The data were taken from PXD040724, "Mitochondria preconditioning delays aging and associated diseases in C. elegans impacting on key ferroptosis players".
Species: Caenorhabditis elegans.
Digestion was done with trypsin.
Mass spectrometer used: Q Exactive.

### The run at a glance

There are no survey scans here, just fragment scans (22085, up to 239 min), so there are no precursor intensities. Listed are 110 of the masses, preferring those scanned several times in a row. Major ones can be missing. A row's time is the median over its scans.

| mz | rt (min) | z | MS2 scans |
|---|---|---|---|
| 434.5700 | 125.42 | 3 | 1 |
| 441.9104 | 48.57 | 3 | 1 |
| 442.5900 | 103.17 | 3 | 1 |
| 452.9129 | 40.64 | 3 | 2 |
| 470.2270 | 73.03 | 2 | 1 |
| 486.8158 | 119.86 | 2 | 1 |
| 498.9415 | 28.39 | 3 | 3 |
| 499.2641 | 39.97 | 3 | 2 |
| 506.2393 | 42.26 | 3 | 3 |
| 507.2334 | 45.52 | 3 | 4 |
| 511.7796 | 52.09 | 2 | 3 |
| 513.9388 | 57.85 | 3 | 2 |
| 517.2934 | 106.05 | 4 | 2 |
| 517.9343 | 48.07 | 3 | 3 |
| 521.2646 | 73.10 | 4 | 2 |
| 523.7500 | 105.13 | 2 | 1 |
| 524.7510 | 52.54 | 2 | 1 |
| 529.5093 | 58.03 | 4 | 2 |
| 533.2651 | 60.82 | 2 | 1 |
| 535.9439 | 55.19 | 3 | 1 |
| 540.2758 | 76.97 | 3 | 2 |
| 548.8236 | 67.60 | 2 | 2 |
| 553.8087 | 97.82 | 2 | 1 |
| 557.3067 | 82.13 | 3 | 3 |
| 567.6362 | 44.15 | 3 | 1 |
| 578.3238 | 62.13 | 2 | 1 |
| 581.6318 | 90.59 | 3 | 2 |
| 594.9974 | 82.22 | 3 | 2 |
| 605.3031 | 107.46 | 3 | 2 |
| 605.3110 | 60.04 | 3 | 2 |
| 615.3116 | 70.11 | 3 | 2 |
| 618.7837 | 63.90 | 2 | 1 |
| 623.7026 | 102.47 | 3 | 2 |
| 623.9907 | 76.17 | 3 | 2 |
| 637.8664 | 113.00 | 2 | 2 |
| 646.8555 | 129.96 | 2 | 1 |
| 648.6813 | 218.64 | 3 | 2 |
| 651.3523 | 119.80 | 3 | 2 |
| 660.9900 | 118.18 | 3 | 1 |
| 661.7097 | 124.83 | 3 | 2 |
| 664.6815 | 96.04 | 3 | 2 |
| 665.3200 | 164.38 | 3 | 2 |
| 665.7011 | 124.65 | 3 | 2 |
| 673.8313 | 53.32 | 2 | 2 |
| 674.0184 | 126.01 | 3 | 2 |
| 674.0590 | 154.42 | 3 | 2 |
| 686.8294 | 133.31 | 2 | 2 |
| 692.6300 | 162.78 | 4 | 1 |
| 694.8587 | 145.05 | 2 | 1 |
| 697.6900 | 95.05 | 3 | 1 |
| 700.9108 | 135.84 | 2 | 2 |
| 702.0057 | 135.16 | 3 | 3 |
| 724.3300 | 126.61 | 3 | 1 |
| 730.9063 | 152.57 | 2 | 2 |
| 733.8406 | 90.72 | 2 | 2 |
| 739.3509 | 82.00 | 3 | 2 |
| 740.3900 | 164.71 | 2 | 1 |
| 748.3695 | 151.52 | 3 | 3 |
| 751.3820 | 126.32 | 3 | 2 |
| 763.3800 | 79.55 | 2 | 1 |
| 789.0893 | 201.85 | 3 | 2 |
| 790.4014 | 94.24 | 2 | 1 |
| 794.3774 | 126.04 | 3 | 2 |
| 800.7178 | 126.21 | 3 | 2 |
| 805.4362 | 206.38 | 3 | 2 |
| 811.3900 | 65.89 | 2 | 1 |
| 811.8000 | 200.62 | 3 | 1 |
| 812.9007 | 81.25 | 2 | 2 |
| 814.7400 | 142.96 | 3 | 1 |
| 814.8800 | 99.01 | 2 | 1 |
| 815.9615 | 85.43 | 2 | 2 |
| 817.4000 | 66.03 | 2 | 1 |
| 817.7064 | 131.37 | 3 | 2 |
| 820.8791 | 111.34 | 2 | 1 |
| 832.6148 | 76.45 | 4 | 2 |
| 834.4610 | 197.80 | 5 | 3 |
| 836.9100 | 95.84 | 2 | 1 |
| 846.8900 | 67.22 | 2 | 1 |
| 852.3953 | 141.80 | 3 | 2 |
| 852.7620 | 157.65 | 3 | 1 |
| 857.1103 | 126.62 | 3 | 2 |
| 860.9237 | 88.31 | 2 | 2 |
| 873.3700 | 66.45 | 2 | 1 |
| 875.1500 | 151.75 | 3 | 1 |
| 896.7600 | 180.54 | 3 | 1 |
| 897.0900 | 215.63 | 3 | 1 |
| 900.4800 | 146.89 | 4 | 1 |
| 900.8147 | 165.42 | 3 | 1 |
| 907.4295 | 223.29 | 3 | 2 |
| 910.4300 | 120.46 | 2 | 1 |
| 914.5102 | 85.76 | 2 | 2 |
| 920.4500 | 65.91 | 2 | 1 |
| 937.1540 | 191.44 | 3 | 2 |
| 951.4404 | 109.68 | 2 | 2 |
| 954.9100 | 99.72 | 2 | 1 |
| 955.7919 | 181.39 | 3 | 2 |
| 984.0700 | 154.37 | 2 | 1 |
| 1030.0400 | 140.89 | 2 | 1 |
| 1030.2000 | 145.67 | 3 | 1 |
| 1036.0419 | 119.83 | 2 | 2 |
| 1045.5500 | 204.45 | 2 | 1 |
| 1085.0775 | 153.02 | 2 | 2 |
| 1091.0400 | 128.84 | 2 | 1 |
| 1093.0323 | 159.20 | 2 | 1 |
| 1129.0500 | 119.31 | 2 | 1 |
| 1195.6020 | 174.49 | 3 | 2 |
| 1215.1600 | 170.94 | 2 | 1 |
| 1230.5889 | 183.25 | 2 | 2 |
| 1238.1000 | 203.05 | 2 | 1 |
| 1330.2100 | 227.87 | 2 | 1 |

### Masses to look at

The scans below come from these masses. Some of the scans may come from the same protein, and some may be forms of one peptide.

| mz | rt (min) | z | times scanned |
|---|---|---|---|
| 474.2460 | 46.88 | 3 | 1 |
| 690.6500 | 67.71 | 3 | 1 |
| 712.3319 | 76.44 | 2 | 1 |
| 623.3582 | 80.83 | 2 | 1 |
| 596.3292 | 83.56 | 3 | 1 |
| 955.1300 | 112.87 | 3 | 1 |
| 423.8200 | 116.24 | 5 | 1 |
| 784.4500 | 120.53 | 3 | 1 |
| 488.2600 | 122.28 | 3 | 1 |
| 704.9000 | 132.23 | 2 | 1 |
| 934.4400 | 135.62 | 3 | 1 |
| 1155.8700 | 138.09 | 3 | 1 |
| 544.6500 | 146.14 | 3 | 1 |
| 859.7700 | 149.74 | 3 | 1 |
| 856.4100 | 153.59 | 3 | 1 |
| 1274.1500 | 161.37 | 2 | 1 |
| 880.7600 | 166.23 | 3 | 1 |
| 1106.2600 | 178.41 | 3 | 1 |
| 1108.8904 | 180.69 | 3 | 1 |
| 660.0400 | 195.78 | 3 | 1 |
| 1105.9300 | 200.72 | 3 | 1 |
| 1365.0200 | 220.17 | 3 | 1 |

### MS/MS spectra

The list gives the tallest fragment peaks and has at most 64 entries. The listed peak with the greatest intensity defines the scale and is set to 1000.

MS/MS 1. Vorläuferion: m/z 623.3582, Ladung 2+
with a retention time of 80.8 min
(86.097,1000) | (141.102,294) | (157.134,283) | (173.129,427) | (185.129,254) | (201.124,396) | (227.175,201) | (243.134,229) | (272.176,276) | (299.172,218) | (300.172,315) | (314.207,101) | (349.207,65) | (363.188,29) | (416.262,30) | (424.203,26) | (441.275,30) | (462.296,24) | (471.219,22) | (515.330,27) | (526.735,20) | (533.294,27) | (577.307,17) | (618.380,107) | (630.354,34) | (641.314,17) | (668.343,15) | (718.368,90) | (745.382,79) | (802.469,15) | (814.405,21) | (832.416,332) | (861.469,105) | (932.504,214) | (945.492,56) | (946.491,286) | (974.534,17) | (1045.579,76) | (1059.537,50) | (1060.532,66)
Ion assignments: 349.207 is y3 +TTK; 462.296 is y4 +L; 618.380 is y6 +GV; 861.469 is y8 +NE; 932.504 is y9 +A; 1045.579 is y10 +L; 201.124 is b2 +SL; 314.207 is b3 +L; 173.129 is a2; 227.175 is internal LL; 86.097 is imm L/I
Hits: {"SLLANEGVLTTK": "very strong"}
Probable second peptide in the scan: ALNISDDVIQR/2 at m/z 622.34, with 185.129 is b2; 299.172 is b3; 416.262 is y3; 515.330 is y4; 630.354 is y5; 745.382 is y6; 832.416 is y7; 945.492 is y8; 1059.537 is y9

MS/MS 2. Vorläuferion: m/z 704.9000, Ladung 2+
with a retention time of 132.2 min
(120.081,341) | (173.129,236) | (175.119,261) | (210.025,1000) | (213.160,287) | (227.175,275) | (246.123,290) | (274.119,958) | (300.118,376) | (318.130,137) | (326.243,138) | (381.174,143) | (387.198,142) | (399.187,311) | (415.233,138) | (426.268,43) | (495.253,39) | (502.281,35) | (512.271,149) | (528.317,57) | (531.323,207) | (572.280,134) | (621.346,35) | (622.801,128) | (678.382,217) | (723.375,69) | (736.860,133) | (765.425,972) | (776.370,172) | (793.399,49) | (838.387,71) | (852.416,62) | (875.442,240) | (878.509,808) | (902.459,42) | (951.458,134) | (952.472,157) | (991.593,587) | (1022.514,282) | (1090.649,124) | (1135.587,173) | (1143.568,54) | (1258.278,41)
Ion assignments: 175.119 is y1 +R; 531.323 is y5; 765.425 is y7 +SF; 878.509 is y8 +I; 991.593 is y9 +L; 318.130 is b3 +EST; 300.118 is b3-H2O; 399.187 is b4-H2O; 512.271 is b5-H2O; 213.160 is internal VL; 227.175 is internal LI; 326.243 is internal VLI; 120.081 is imm F
Hits: {"ESTVLISFGSVIR isolated at M+1": "very strong"}

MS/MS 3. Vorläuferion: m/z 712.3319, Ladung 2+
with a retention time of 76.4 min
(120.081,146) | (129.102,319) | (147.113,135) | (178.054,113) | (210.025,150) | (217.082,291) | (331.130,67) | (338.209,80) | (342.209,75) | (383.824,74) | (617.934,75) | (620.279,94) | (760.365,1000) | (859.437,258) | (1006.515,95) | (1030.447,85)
Ion assignments: 147.113 is y1 +K; 760.365 is y6; 859.437 is y7 +V; 1006.515 is y8 +F; 217.082 is b2 +SE; 331.130 is b3 +N; 129.102 is y1-H2O; 120.081 is imm F
Hits: {"SENSFVPDQLC[+57.0215]K": "very strong"}

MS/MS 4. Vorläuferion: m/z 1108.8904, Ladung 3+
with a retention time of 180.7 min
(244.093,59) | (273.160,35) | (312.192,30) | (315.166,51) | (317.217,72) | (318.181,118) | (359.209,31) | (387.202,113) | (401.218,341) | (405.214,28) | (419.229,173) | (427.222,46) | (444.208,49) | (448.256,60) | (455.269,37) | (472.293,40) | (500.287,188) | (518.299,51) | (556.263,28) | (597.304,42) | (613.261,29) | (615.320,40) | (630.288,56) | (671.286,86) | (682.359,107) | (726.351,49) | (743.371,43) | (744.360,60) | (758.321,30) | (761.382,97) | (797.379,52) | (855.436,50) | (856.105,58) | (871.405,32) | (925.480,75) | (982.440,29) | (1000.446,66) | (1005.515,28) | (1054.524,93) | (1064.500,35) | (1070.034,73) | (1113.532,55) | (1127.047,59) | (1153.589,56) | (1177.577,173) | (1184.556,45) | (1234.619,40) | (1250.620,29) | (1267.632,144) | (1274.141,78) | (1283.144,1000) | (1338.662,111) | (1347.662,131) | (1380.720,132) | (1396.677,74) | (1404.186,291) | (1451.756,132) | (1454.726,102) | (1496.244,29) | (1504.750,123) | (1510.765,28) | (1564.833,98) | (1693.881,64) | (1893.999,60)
Ion assignments: 317.217 is y3 +IGK; 448.256 is y4 +M; 682.359 is y6 +SF; 797.379 is y7 +D; 925.480 is y8 +K; 1054.524 is y9 +E; 1153.589 is y10 +V; 1267.632 is y11 +N; 1380.720 is y12 +L; 1451.756 is y13 +A; 1564.833 is y14 +L; 1693.881 is y15 +E; 1893.999 is y17 +SL; 1127.047 is y20++ +DED; 1177.577 is y21++ +T; 1404.186 is y25++; 318.181 is b3 +GFI; 419.229 is b4 +T; 518.299 is b5 +V; 761.382 is b7 +NE; 1274.141 is y23-NH3++; 1338.662 is y24-NH3++; 401.218 is b4-H2O; 500.287 is b5-H2O; 743.371 is b7-H2O; 744.360 is b7-NH3; 244.093 is internal NE; 312.192 is internal PIT; 315.166 is internal TVN; 427.222 is internal PITD; 444.208 is internal TVNE; 556.263 is internal PITDE; 671.286 is internal PITDED
Hits: {"GFITVNEPITDEDSLELALNVEKDSFMIGK": "very strong"}

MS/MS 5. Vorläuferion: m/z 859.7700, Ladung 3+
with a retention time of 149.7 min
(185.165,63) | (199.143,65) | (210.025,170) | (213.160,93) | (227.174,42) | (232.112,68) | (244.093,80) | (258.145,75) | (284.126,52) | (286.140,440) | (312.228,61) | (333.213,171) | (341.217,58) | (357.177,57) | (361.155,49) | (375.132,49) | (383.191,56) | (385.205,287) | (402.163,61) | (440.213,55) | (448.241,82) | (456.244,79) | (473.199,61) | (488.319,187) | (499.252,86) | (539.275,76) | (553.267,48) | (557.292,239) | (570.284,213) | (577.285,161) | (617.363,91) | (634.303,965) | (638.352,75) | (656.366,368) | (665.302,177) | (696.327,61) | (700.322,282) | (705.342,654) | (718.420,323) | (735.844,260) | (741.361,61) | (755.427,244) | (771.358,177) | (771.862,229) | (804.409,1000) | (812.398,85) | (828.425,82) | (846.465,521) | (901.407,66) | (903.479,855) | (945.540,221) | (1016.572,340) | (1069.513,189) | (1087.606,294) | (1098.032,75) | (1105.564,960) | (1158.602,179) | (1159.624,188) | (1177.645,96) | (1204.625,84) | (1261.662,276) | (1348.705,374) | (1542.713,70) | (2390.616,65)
Ion assignments: nothing assigned
Hits: no peptide assigned

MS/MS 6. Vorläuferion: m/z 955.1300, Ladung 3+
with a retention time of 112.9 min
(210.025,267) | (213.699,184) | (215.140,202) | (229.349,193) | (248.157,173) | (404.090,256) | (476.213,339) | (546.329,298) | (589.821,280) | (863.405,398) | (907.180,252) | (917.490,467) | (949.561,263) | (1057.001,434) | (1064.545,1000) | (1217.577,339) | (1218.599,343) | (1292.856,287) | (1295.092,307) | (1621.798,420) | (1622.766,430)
Ion assignments: 248.157 is y2 +TK; 546.329 is y5 +QGL; 917.490 is y8 +AYH; 1064.545 is y9 +F; 1621.798 is y14; 476.213 is internal PTYN
Hits: {"FKPTYNPYTEPSMEIFAYHQGLTK isolated at M+1": "weak", "FKPTYN[+0.9840]PYTEPSMEIFAYHQGLTK": "very weak"}

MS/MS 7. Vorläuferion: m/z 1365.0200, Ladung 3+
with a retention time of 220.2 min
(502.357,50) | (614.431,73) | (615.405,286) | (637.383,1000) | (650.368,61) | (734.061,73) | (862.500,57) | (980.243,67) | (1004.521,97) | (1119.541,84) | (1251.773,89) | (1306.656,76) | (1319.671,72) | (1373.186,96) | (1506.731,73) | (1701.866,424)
Ion assignments: 1004.521 is y10; 1119.541 is y11 +D; 1319.671 is y13 +SL; 1701.866 is y16 +PVW
Hits: {"DASYAYQLGTAGANLNPSELLQIPVWSLDGNAAC[+57.0215]ASLLK isolated at M+1": "weak", "DASYAYQLGTAGANLN[+0.9840]PSELLQIPVWSLDGNAAC[+57.0215]ASLLK": "very weak", "DASYAYQLGTAGAN[+0.9840]LNPSELLQIPVWSLDGNAAC[+57.0215]ASLLK": "very weak"}

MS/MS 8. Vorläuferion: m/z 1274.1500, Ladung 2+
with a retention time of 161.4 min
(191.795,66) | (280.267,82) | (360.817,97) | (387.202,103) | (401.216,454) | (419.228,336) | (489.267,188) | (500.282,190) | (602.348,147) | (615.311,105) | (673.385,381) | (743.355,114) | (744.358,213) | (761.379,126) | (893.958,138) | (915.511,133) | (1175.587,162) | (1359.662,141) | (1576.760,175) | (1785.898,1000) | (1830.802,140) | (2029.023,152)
Ion assignments: 489.267 is y4; 602.348 is y5 +L; 673.385 is y6 +A; 915.511 is y8 +EL; 1785.898 is y16; 419.228 is b4; 761.379 is b7 +VNE; 401.216 is b4-H2O; 500.282 is b5-H2O; 615.311 is b6-NH3; 744.358 is b7-NH3
Hits: {"GFITVNEPITDEDSLELALNVEK isolated at M+1": "strong"}

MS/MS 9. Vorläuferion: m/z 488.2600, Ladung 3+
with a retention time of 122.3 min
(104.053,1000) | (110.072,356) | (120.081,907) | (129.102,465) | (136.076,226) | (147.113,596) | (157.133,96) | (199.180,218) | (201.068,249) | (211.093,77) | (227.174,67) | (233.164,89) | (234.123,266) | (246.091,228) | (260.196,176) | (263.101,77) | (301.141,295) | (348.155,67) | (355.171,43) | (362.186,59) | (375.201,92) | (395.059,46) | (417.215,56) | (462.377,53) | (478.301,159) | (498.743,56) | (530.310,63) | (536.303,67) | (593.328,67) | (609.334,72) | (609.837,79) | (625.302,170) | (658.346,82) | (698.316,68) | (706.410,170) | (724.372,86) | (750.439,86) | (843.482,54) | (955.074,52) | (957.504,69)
Ion assignments: 147.113 is y1 +K; 260.196 is y2 +I; 478.301 is y4 +FA; 593.328 is y5 +D; 706.410 is y6 +L; 843.482 is y7 +H; 957.504 is y8 +N; 609.334 is y10++ +FL; 246.091 is b2 +MN; 129.102 is y1-H2O; 263.101 is internal DF; 375.201 is internal NFL; 104.053 is imm M; 110.072 is imm H; 120.081 is imm F; 609.837 is y10++ isotope
Hits: {"MNFLNHLDFAIK": "strong"}

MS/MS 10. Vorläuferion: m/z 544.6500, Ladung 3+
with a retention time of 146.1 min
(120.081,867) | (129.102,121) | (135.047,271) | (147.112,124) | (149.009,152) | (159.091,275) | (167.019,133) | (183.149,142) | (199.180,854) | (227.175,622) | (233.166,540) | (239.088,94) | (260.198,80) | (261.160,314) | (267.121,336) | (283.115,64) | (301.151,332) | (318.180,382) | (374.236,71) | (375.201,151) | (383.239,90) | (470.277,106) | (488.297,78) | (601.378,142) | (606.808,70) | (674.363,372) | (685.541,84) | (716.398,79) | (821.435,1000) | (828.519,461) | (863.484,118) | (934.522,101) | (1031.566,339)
Ion assignments: 147.112 is y1 +K; 383.239 is y3 +HV; 470.277 is y4 +S; 674.363 is y6 +GF; 821.435 is y7 +F; 934.522 is y8 +I; 1031.566 is y9 +P; 227.175 is b2 +IL; 601.378 is b5 +IFN; 129.102 is y1-H2O; 199.180 is a2; 233.166 is internal IF-CO; 261.160 is internal IF; 318.180 is internal IFG; 375.201 is internal IFN; 120.081 is imm F
Hits: {"ILIFNPIFGFSHVK": "very strong"}

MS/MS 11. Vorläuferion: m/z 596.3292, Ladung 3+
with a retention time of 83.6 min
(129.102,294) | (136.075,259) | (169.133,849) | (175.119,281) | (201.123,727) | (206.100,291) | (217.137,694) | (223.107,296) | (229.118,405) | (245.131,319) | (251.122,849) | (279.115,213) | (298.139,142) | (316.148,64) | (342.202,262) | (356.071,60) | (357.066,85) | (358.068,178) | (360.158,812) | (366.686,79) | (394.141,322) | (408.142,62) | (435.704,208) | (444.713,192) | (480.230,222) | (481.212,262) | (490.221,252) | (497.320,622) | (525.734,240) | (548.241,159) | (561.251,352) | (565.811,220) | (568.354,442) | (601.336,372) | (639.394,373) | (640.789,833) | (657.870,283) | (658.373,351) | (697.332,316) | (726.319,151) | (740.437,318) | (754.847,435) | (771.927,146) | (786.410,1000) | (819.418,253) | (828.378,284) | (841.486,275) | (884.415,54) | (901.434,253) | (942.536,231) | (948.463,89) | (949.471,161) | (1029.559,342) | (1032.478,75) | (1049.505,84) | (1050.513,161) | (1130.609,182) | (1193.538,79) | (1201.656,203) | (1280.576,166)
Ion assignments: 175.119 is y1 +R; 497.320 is y4 +PKP; 568.354 is y5 +A; 639.394 is y6 +A; 740.437 is y7 +T; 841.486 is y8 +T; 942.536 is y9 +T; 1029.559 is y10 +S; 1130.609 is y11 +T; 565.811 is y11++; 1201.656 is y12 +A; 601.336 is y12++; 657.870 is y13++ +L; 771.927 is y15++ +DI; 245.131 is b2 +LM; 360.158 is b3 +D; 217.137 is a2; 342.202 is internal DIL; 658.373 is y13++ isotope
Hits: {"LMDILATSTTTAAPKPR": "very strong"}
Probable second peptide in the scan: MFDISYEDPAKEGER/3 at m/z 596.27, with 279.115 is b2; 394.141 is b3; 490.221 is y4; 786.410 is y7; 901.434 is y8; 1193.538 is y10; 1280.576 is y11

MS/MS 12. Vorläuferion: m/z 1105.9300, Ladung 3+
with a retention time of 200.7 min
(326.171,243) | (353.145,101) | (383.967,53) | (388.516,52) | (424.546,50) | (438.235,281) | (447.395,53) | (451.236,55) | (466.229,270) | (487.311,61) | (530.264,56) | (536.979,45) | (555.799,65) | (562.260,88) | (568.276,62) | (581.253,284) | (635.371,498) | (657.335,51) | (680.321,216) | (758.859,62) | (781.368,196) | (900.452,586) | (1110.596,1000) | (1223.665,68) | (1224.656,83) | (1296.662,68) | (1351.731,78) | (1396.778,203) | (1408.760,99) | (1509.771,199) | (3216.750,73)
Ion assignments: 562.260 is y5; 900.452 is y8 +PQL; 1110.596 is y10 +PI; 555.799 is y10++; 1223.665 is y11 +L; 1351.731 is y13 +GA; 657.335 is y6-H2O; 353.145 is b4-NH3; 466.229 is b5-NH3; 581.253 is b6-NH3; 680.321 is b7-NH3; 781.368 is b8-NH3; 326.171 is internal PID
Hits: {"TNGPIDVTPFVQKEPIDIGALPIPQLGGDWK": "weak"}

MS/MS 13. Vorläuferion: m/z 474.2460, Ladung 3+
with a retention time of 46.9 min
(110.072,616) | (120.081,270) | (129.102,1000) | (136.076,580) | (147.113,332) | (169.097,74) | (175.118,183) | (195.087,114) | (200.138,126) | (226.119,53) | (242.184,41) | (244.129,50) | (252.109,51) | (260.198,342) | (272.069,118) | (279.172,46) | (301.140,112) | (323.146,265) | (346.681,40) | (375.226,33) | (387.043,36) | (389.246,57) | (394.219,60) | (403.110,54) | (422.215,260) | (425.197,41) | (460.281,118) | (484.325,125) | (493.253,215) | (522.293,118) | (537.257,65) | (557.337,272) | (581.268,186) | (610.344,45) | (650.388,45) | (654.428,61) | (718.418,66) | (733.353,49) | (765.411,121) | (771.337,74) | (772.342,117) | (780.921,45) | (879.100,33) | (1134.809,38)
Ion assignments: 147.113 is y1 +K; 260.198 is y2 +L; 375.226 is y3 +D; 522.293 is y4 +F; 650.388 is y5 +K; 765.411 is y6 +D; 195.087 is b2 +HG; 252.109 is b3 +G; 323.146 is b4 +A; 422.215 is b5 +V; 493.253 is b6 +A; 771.337 is b8 +YD; 581.268 is b11++ +KFD; 129.102 is y1-H2O; 242.184 is y2-H2O; 394.219 is a5; 244.129 is internal DK; 110.072 is imm H; 120.081 is imm F; 136.076 is imm Y
Hits: {"HGGAVAYDKFDLK": "very strong"}

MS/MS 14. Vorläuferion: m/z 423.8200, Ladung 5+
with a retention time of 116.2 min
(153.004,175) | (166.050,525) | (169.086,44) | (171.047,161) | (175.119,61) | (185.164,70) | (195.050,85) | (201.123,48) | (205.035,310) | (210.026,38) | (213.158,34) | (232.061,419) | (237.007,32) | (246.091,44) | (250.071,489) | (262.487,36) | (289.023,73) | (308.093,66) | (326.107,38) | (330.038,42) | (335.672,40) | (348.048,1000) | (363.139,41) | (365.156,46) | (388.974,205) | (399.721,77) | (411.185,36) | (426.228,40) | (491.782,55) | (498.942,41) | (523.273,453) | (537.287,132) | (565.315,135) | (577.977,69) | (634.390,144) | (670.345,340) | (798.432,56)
Ion assignments: 175.119 is y1 +R; 426.228 is y3 +NH; 523.273 is y4 +P; 670.345 is y5 +F; 335.672 is y5++; 798.432 is y6 +K; 399.721 is y6++; 491.782 is y8++ +AI; 565.315 is y9++ +F; 498.942 is y12+++ +HLD; 246.091 is b2 +MN
Hits: {"MNFLNHLDFAIKFPNHR isolated at M+1": "moderate", "MNFLN[+0.9840]HLDFAIKFPNHR": "very weak"}

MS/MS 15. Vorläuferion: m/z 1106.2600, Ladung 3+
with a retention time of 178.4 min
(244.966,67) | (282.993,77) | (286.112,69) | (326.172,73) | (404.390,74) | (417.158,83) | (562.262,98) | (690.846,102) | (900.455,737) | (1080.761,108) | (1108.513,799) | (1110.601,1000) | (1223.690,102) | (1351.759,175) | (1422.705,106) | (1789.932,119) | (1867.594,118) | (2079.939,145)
Ion assignments: 562.262 is y5; 900.455 is y8 +PQL; 1110.601 is y10 +PI; 1223.690 is y11 +L; 1351.759 is y13 +GA; 326.172 is internal PID
Hits: {"TN[+0.9840]GPIDVTPFVQKEPIDIGALPIPQLGGDWK": "very weak", "TNGPIDVTPFVQKEPIDIGALPIPQLGGDWK isolated at M+1": "very weak"}

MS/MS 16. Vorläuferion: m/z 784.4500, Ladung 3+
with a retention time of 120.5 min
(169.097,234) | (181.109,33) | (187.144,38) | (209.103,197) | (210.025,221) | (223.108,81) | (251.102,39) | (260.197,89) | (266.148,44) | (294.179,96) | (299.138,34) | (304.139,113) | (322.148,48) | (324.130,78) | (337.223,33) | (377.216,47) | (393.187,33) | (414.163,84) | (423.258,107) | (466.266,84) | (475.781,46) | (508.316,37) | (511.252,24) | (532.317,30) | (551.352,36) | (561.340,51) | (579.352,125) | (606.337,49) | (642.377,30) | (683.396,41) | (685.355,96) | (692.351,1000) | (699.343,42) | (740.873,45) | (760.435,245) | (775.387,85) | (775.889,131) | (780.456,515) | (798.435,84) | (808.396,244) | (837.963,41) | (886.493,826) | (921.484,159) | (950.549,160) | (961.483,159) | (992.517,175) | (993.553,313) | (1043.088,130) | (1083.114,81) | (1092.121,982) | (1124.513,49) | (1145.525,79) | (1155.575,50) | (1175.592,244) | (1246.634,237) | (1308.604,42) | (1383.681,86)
Ion assignments: 683.396 is y6; 950.549 is y9 +PAV; 475.781 is y9++; 532.317 is y10++ +L; 780.456 is y15++; 837.963 is y16++ +D; 886.493 is y17++ +P; 993.553 is y19++ +TL; 1043.088 is y20++ +V; 760.435 is y22+++ +PP; 169.097 is b2 +AP; 266.148 is b3 +P; 466.266 is b5 +VT; 579.352 is b6 +L; 1083.114 is y21-NH3++; 561.340 is b6-H2O; 551.352 is a6; 294.179 is internal PPV; 508.316 is internal PPVTL
Hits: {"APPVTLPDTPNIALPAVPASRPR isolated at M+1": "strong"}

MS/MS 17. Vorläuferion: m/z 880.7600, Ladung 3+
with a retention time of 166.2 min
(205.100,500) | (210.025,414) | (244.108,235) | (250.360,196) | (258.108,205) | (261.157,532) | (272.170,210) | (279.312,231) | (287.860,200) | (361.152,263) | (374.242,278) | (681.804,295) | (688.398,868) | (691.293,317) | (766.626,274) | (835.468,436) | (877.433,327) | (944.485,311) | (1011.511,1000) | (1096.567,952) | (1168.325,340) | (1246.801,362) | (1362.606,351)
Ion assignments: 261.157 is y2 +NK; 374.242 is y3 +L; 688.398 is y6 +SNL; 835.468 is y7 +F; 1096.567 is y9 +NF; 361.152 is b3 +TMQ; 205.100 is a2; 258.108 is internal QE
Hits: {"TMQEEPTDKDSPLANFFSNLLNK isolated at M+1": "moderate", "TMQEEPTDKDSPLAN[+0.9840]FFSNLLNK": "very weak"}

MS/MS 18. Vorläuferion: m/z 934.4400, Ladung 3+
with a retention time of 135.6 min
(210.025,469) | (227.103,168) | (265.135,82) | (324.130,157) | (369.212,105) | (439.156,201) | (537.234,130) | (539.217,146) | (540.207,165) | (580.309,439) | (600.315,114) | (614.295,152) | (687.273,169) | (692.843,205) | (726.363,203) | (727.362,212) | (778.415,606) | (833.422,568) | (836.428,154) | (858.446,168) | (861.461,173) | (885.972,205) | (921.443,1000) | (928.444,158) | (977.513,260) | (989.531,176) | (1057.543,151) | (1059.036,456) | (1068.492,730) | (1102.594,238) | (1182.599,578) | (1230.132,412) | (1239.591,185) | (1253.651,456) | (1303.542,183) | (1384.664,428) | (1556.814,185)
Ion assignments: 580.309 is y4; 921.443 is y7 +PED; 1068.492 is y8 +F; 1384.664 is y11 +STK; 692.843 is y11++; 833.422 is y14++ +PAI; 1057.543 is y18++; 324.130 is b3 +DAH; 439.156 is b4 +D; 540.207 is b5 +T; 687.273 is b6 +F; 1303.542 is b12; 928.444 is prec-NH3+++; 227.103 is internal PE; 369.212 is internal PAIS
Hits: {"DAHDTFFVSDPAISTKFPEDYLER isolated at M+1": "strong"}

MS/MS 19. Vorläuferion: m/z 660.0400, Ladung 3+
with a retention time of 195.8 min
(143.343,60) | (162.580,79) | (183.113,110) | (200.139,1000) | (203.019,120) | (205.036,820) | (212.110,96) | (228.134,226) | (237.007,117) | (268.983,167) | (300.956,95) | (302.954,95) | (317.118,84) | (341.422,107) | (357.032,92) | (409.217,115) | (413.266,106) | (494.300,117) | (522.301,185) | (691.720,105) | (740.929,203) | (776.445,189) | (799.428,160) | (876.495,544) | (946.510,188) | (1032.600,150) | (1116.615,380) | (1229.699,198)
Ion assignments: 799.428 is y6; 946.510 is y7 +F; 1116.615 is y9 +GI; 1229.699 is y10 +I; 228.134 is b2 +NL; 1032.600 is b10; 200.139 is a2; 409.217 is internal SLAH
Hits: {"NLSLAHLIGIFTEFFKK": "strong"}

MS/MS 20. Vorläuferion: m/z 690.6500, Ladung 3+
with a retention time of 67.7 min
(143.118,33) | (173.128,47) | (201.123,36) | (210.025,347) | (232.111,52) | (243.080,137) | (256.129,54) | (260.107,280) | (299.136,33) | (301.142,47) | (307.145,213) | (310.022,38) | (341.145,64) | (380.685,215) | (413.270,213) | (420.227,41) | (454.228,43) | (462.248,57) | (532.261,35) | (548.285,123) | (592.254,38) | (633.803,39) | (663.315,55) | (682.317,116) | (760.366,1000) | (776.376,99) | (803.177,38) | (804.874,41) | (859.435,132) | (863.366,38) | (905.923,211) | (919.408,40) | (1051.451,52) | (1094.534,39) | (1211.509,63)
Relative to scan 3, the neutral mass is about 646.28 Da heavier. Shared peaks include that scan's y6 and y7. Moved by the same mass: that scan's b2 to 863.366 (b8 here).
Ion assignments: 307.145 is y2 +C[+57.0215]K; 420.227 is y3 +L; 548.285 is y4 +Q; 663.315 is y5 +D; 760.366 is y6 +P; 380.685 is y6++; 859.435 is y7 +V; 776.376 is y13++; 905.923 is y16++ +SN[+0.9840]G; 260.107 is b2 +VC[+57.0215]; 863.366 is b8; 1211.509 is b11 +NSF; 232.111 is a2; 341.145 is internal PDQ; 454.228 is internal PDQL
Hits: {"VC[+57.0215]SN[+0.9840]GKSENSFVPDQLC[+57.0215]K": "strong"}

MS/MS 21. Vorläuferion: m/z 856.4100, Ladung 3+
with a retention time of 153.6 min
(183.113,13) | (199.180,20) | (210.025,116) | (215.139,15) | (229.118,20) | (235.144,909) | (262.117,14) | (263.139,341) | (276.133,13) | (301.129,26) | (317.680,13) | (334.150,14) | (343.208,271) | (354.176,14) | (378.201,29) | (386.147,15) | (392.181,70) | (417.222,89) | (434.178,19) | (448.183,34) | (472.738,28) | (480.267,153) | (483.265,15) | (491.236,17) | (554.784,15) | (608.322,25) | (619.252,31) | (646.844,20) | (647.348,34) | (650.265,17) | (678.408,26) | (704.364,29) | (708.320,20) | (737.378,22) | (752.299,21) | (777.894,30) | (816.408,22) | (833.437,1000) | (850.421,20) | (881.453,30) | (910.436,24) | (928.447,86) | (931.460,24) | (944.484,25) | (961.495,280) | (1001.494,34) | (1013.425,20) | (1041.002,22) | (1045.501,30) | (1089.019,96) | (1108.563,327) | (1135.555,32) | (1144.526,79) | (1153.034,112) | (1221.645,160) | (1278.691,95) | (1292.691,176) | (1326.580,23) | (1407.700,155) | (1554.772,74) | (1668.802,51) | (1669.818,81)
Ion assignments: 343.208 is y3 +PAR; 480.267 is y4 +H; 608.322 is y5 +Q; 833.437 is y7 +PQ; 417.222 is y7++; 961.495 is y8 +Q; 1108.563 is y9 +F; 554.784 is y9++; 1221.645 is y10 +L; 1292.691 is y11 +A; 646.844 is y11++; 1407.700 is y12 +D; 704.364 is y12++; 1554.772 is y13 +F; 777.894 is y13++; 1668.802 is y14 +N; 1001.494 is y16++ +FW; 1153.034 is y19++ +ESS; 263.139 is b2 +YV; 392.181 is b3 +E; 1013.425 is b8; 816.408 is y7-NH3; 472.738 is y8-NH3++; 1144.526 is y19-NH3++; 235.144 is a2; 229.118 is internal VE; 262.117 is internal NF; 276.133 is internal FQ; 301.129 is internal WN; 354.176 is internal QPQ; 448.183 is internal NFDA; 491.236 is internal PQQH; 1669.818 is y14 isotope
Hits: {"YVESSFWNFDALFQPQQHPAR": "very strong"}

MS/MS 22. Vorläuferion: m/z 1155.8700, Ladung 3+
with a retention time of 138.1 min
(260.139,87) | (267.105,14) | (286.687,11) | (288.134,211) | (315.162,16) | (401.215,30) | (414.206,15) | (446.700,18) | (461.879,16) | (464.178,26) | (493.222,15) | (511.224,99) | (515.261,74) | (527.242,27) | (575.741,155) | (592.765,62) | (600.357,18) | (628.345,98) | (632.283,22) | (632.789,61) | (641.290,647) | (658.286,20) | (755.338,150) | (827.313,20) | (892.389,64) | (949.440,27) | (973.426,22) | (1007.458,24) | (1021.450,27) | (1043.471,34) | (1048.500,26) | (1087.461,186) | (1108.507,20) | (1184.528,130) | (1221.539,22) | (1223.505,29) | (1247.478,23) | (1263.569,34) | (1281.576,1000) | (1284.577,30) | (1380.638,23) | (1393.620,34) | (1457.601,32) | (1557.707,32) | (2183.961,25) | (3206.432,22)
Ion assignments: 527.242 is y4; 973.426 is y8; 1087.461 is y10 +GG; 1184.528 is y11 +P; 592.765 is y11++; 1281.576 is y12 +P; 641.290 is y12++; 1380.638 is y13 +V; 288.134 is b2 +TW; 401.215 is b3 +L; 515.261 is b4 +N; 628.345 is b5 +I; 1007.458 is b18++; 1263.569 is y12-H2O; 632.283 is y12-H2O++; 260.139 is a2; 464.178 is internal NYDA; 632.789 is y12-H2O++ isotope
Hits: {"TWLNIYSEEGKGGSVNYDAVPPGGPSFDHEEL isolated at M+1": "moderate", "TWLNIYSEEGKGGSVN[+0.9840]YDAVPPGGPSFDHEEL": "very weak"}

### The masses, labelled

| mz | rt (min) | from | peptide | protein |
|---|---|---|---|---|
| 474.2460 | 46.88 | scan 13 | HGGAVAYDKFDLK | ugt-12 |
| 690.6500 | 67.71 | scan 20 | VC[+57.0215]SN[+0.9840]GKSENSFVPDQLC[+57.0215]K | dct-18 |
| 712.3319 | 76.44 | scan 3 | SENSFVPDQLC[+57.0215]K | dct-18 |
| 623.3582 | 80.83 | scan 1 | SLLANEGVLTTK | fars-1 |
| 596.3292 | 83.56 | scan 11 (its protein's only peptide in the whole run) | LMDILATSTTTAAPKPR | dli-1 (rests on one peptide) |
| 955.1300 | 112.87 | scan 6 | FKPTYNPYTEPSMEIFAYHQGLTK isolated at M+1 (only a guess) | fars-1, if the peptide is right |
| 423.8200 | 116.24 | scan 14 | MNFLNHLDFAIKFPNHR isolated at M+1 (uncertain) | ugt-12 |
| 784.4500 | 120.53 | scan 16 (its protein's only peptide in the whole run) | APPVTLPDTPNIALPAVPASRPR isolated at M+1 | vps-32.1 (rests on one peptide) |
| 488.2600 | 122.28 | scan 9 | MNFLNHLDFAIK | ugt-12 |
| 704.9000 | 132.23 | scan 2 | ESTVLISFGSVIR isolated at M+1 | ugt-12 |
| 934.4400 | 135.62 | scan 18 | DAHDTFFVSDPAISTKFPEDYLER isolated at M+1 | fars-1 |
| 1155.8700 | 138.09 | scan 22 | TWLNIYSEEGKGGSVNYDAVPPGGPSFDHEEL isolated at M+1 (uncertain) | dct-18 |
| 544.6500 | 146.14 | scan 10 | ILIFNPIFGFSHVK | ugt-12 |
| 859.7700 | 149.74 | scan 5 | unassigned | - |
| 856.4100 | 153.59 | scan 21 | YVESSFWNFDALFQPQQHPAR | fars-1 |
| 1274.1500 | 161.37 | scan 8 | GFITVNEPITDEDSLELALNVEK isolated at M+1 | dct-18 |
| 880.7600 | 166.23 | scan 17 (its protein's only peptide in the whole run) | TMQEEPTDKDSPLANFFSNLLNK isolated at M+1 (uncertain) | dli-1 (rests on one peptide) |
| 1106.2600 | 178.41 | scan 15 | TN[+0.9840]GPIDVTPFVQKEPIDIGALPIPQLGGDWK (only a guess) | dct-18, if the peptide is right |
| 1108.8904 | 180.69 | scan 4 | GFITVNEPITDEDSLELALNVEKDSFMIGK | dct-18 |
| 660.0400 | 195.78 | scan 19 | NLSLAHLIGIFTEFFKK | fars-1 |
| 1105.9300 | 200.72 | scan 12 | TNGPIDVTPFVQKEPIDIGALPIPQLGGDWK (uncertain) | dct-18, if the peptide is right |
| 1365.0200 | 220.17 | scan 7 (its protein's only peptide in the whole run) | DASYAYQLGTAGANLNPSELLQIPVWSLDGNAAC[+57.0215]ASLLK isolated at M+1 (only a guess) | dli-1, if the peptide is right (rests on one peptide) |

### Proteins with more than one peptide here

- Scans 1, 18, 19 and 21: 4 peptides of phenylalanine--tRNA ligase (fars-1, Q9GYS8). These scans cover residues 105-116, 307-351 and 436-452 of its 552 residues. Scan 6 may belong here too.
- Scans 2, 9, 10, 13 and 14: 5 peptides of glucuronosyltransferase (ugt-12, O01614). These scans cover residues 22-35, 302-314, 415-427 and 465-481 of its 534 residues.
- Scans 3, 4, 8, 20 and 22: 5 peptides of DAF-16/FOXO Controlled, germline Tumor affecting (dct-18, O62277). These scans cover residues 75-122 and 192-223 of its 223 residues. Scans 12 and 15 may belong here too.
- Scans 11 and 17: 2 peptides of Dynein light intermediate chain (dli-1, G5ED34). These scans cover residues 360-399 of its 443 residues. Scan 7 may belong here too.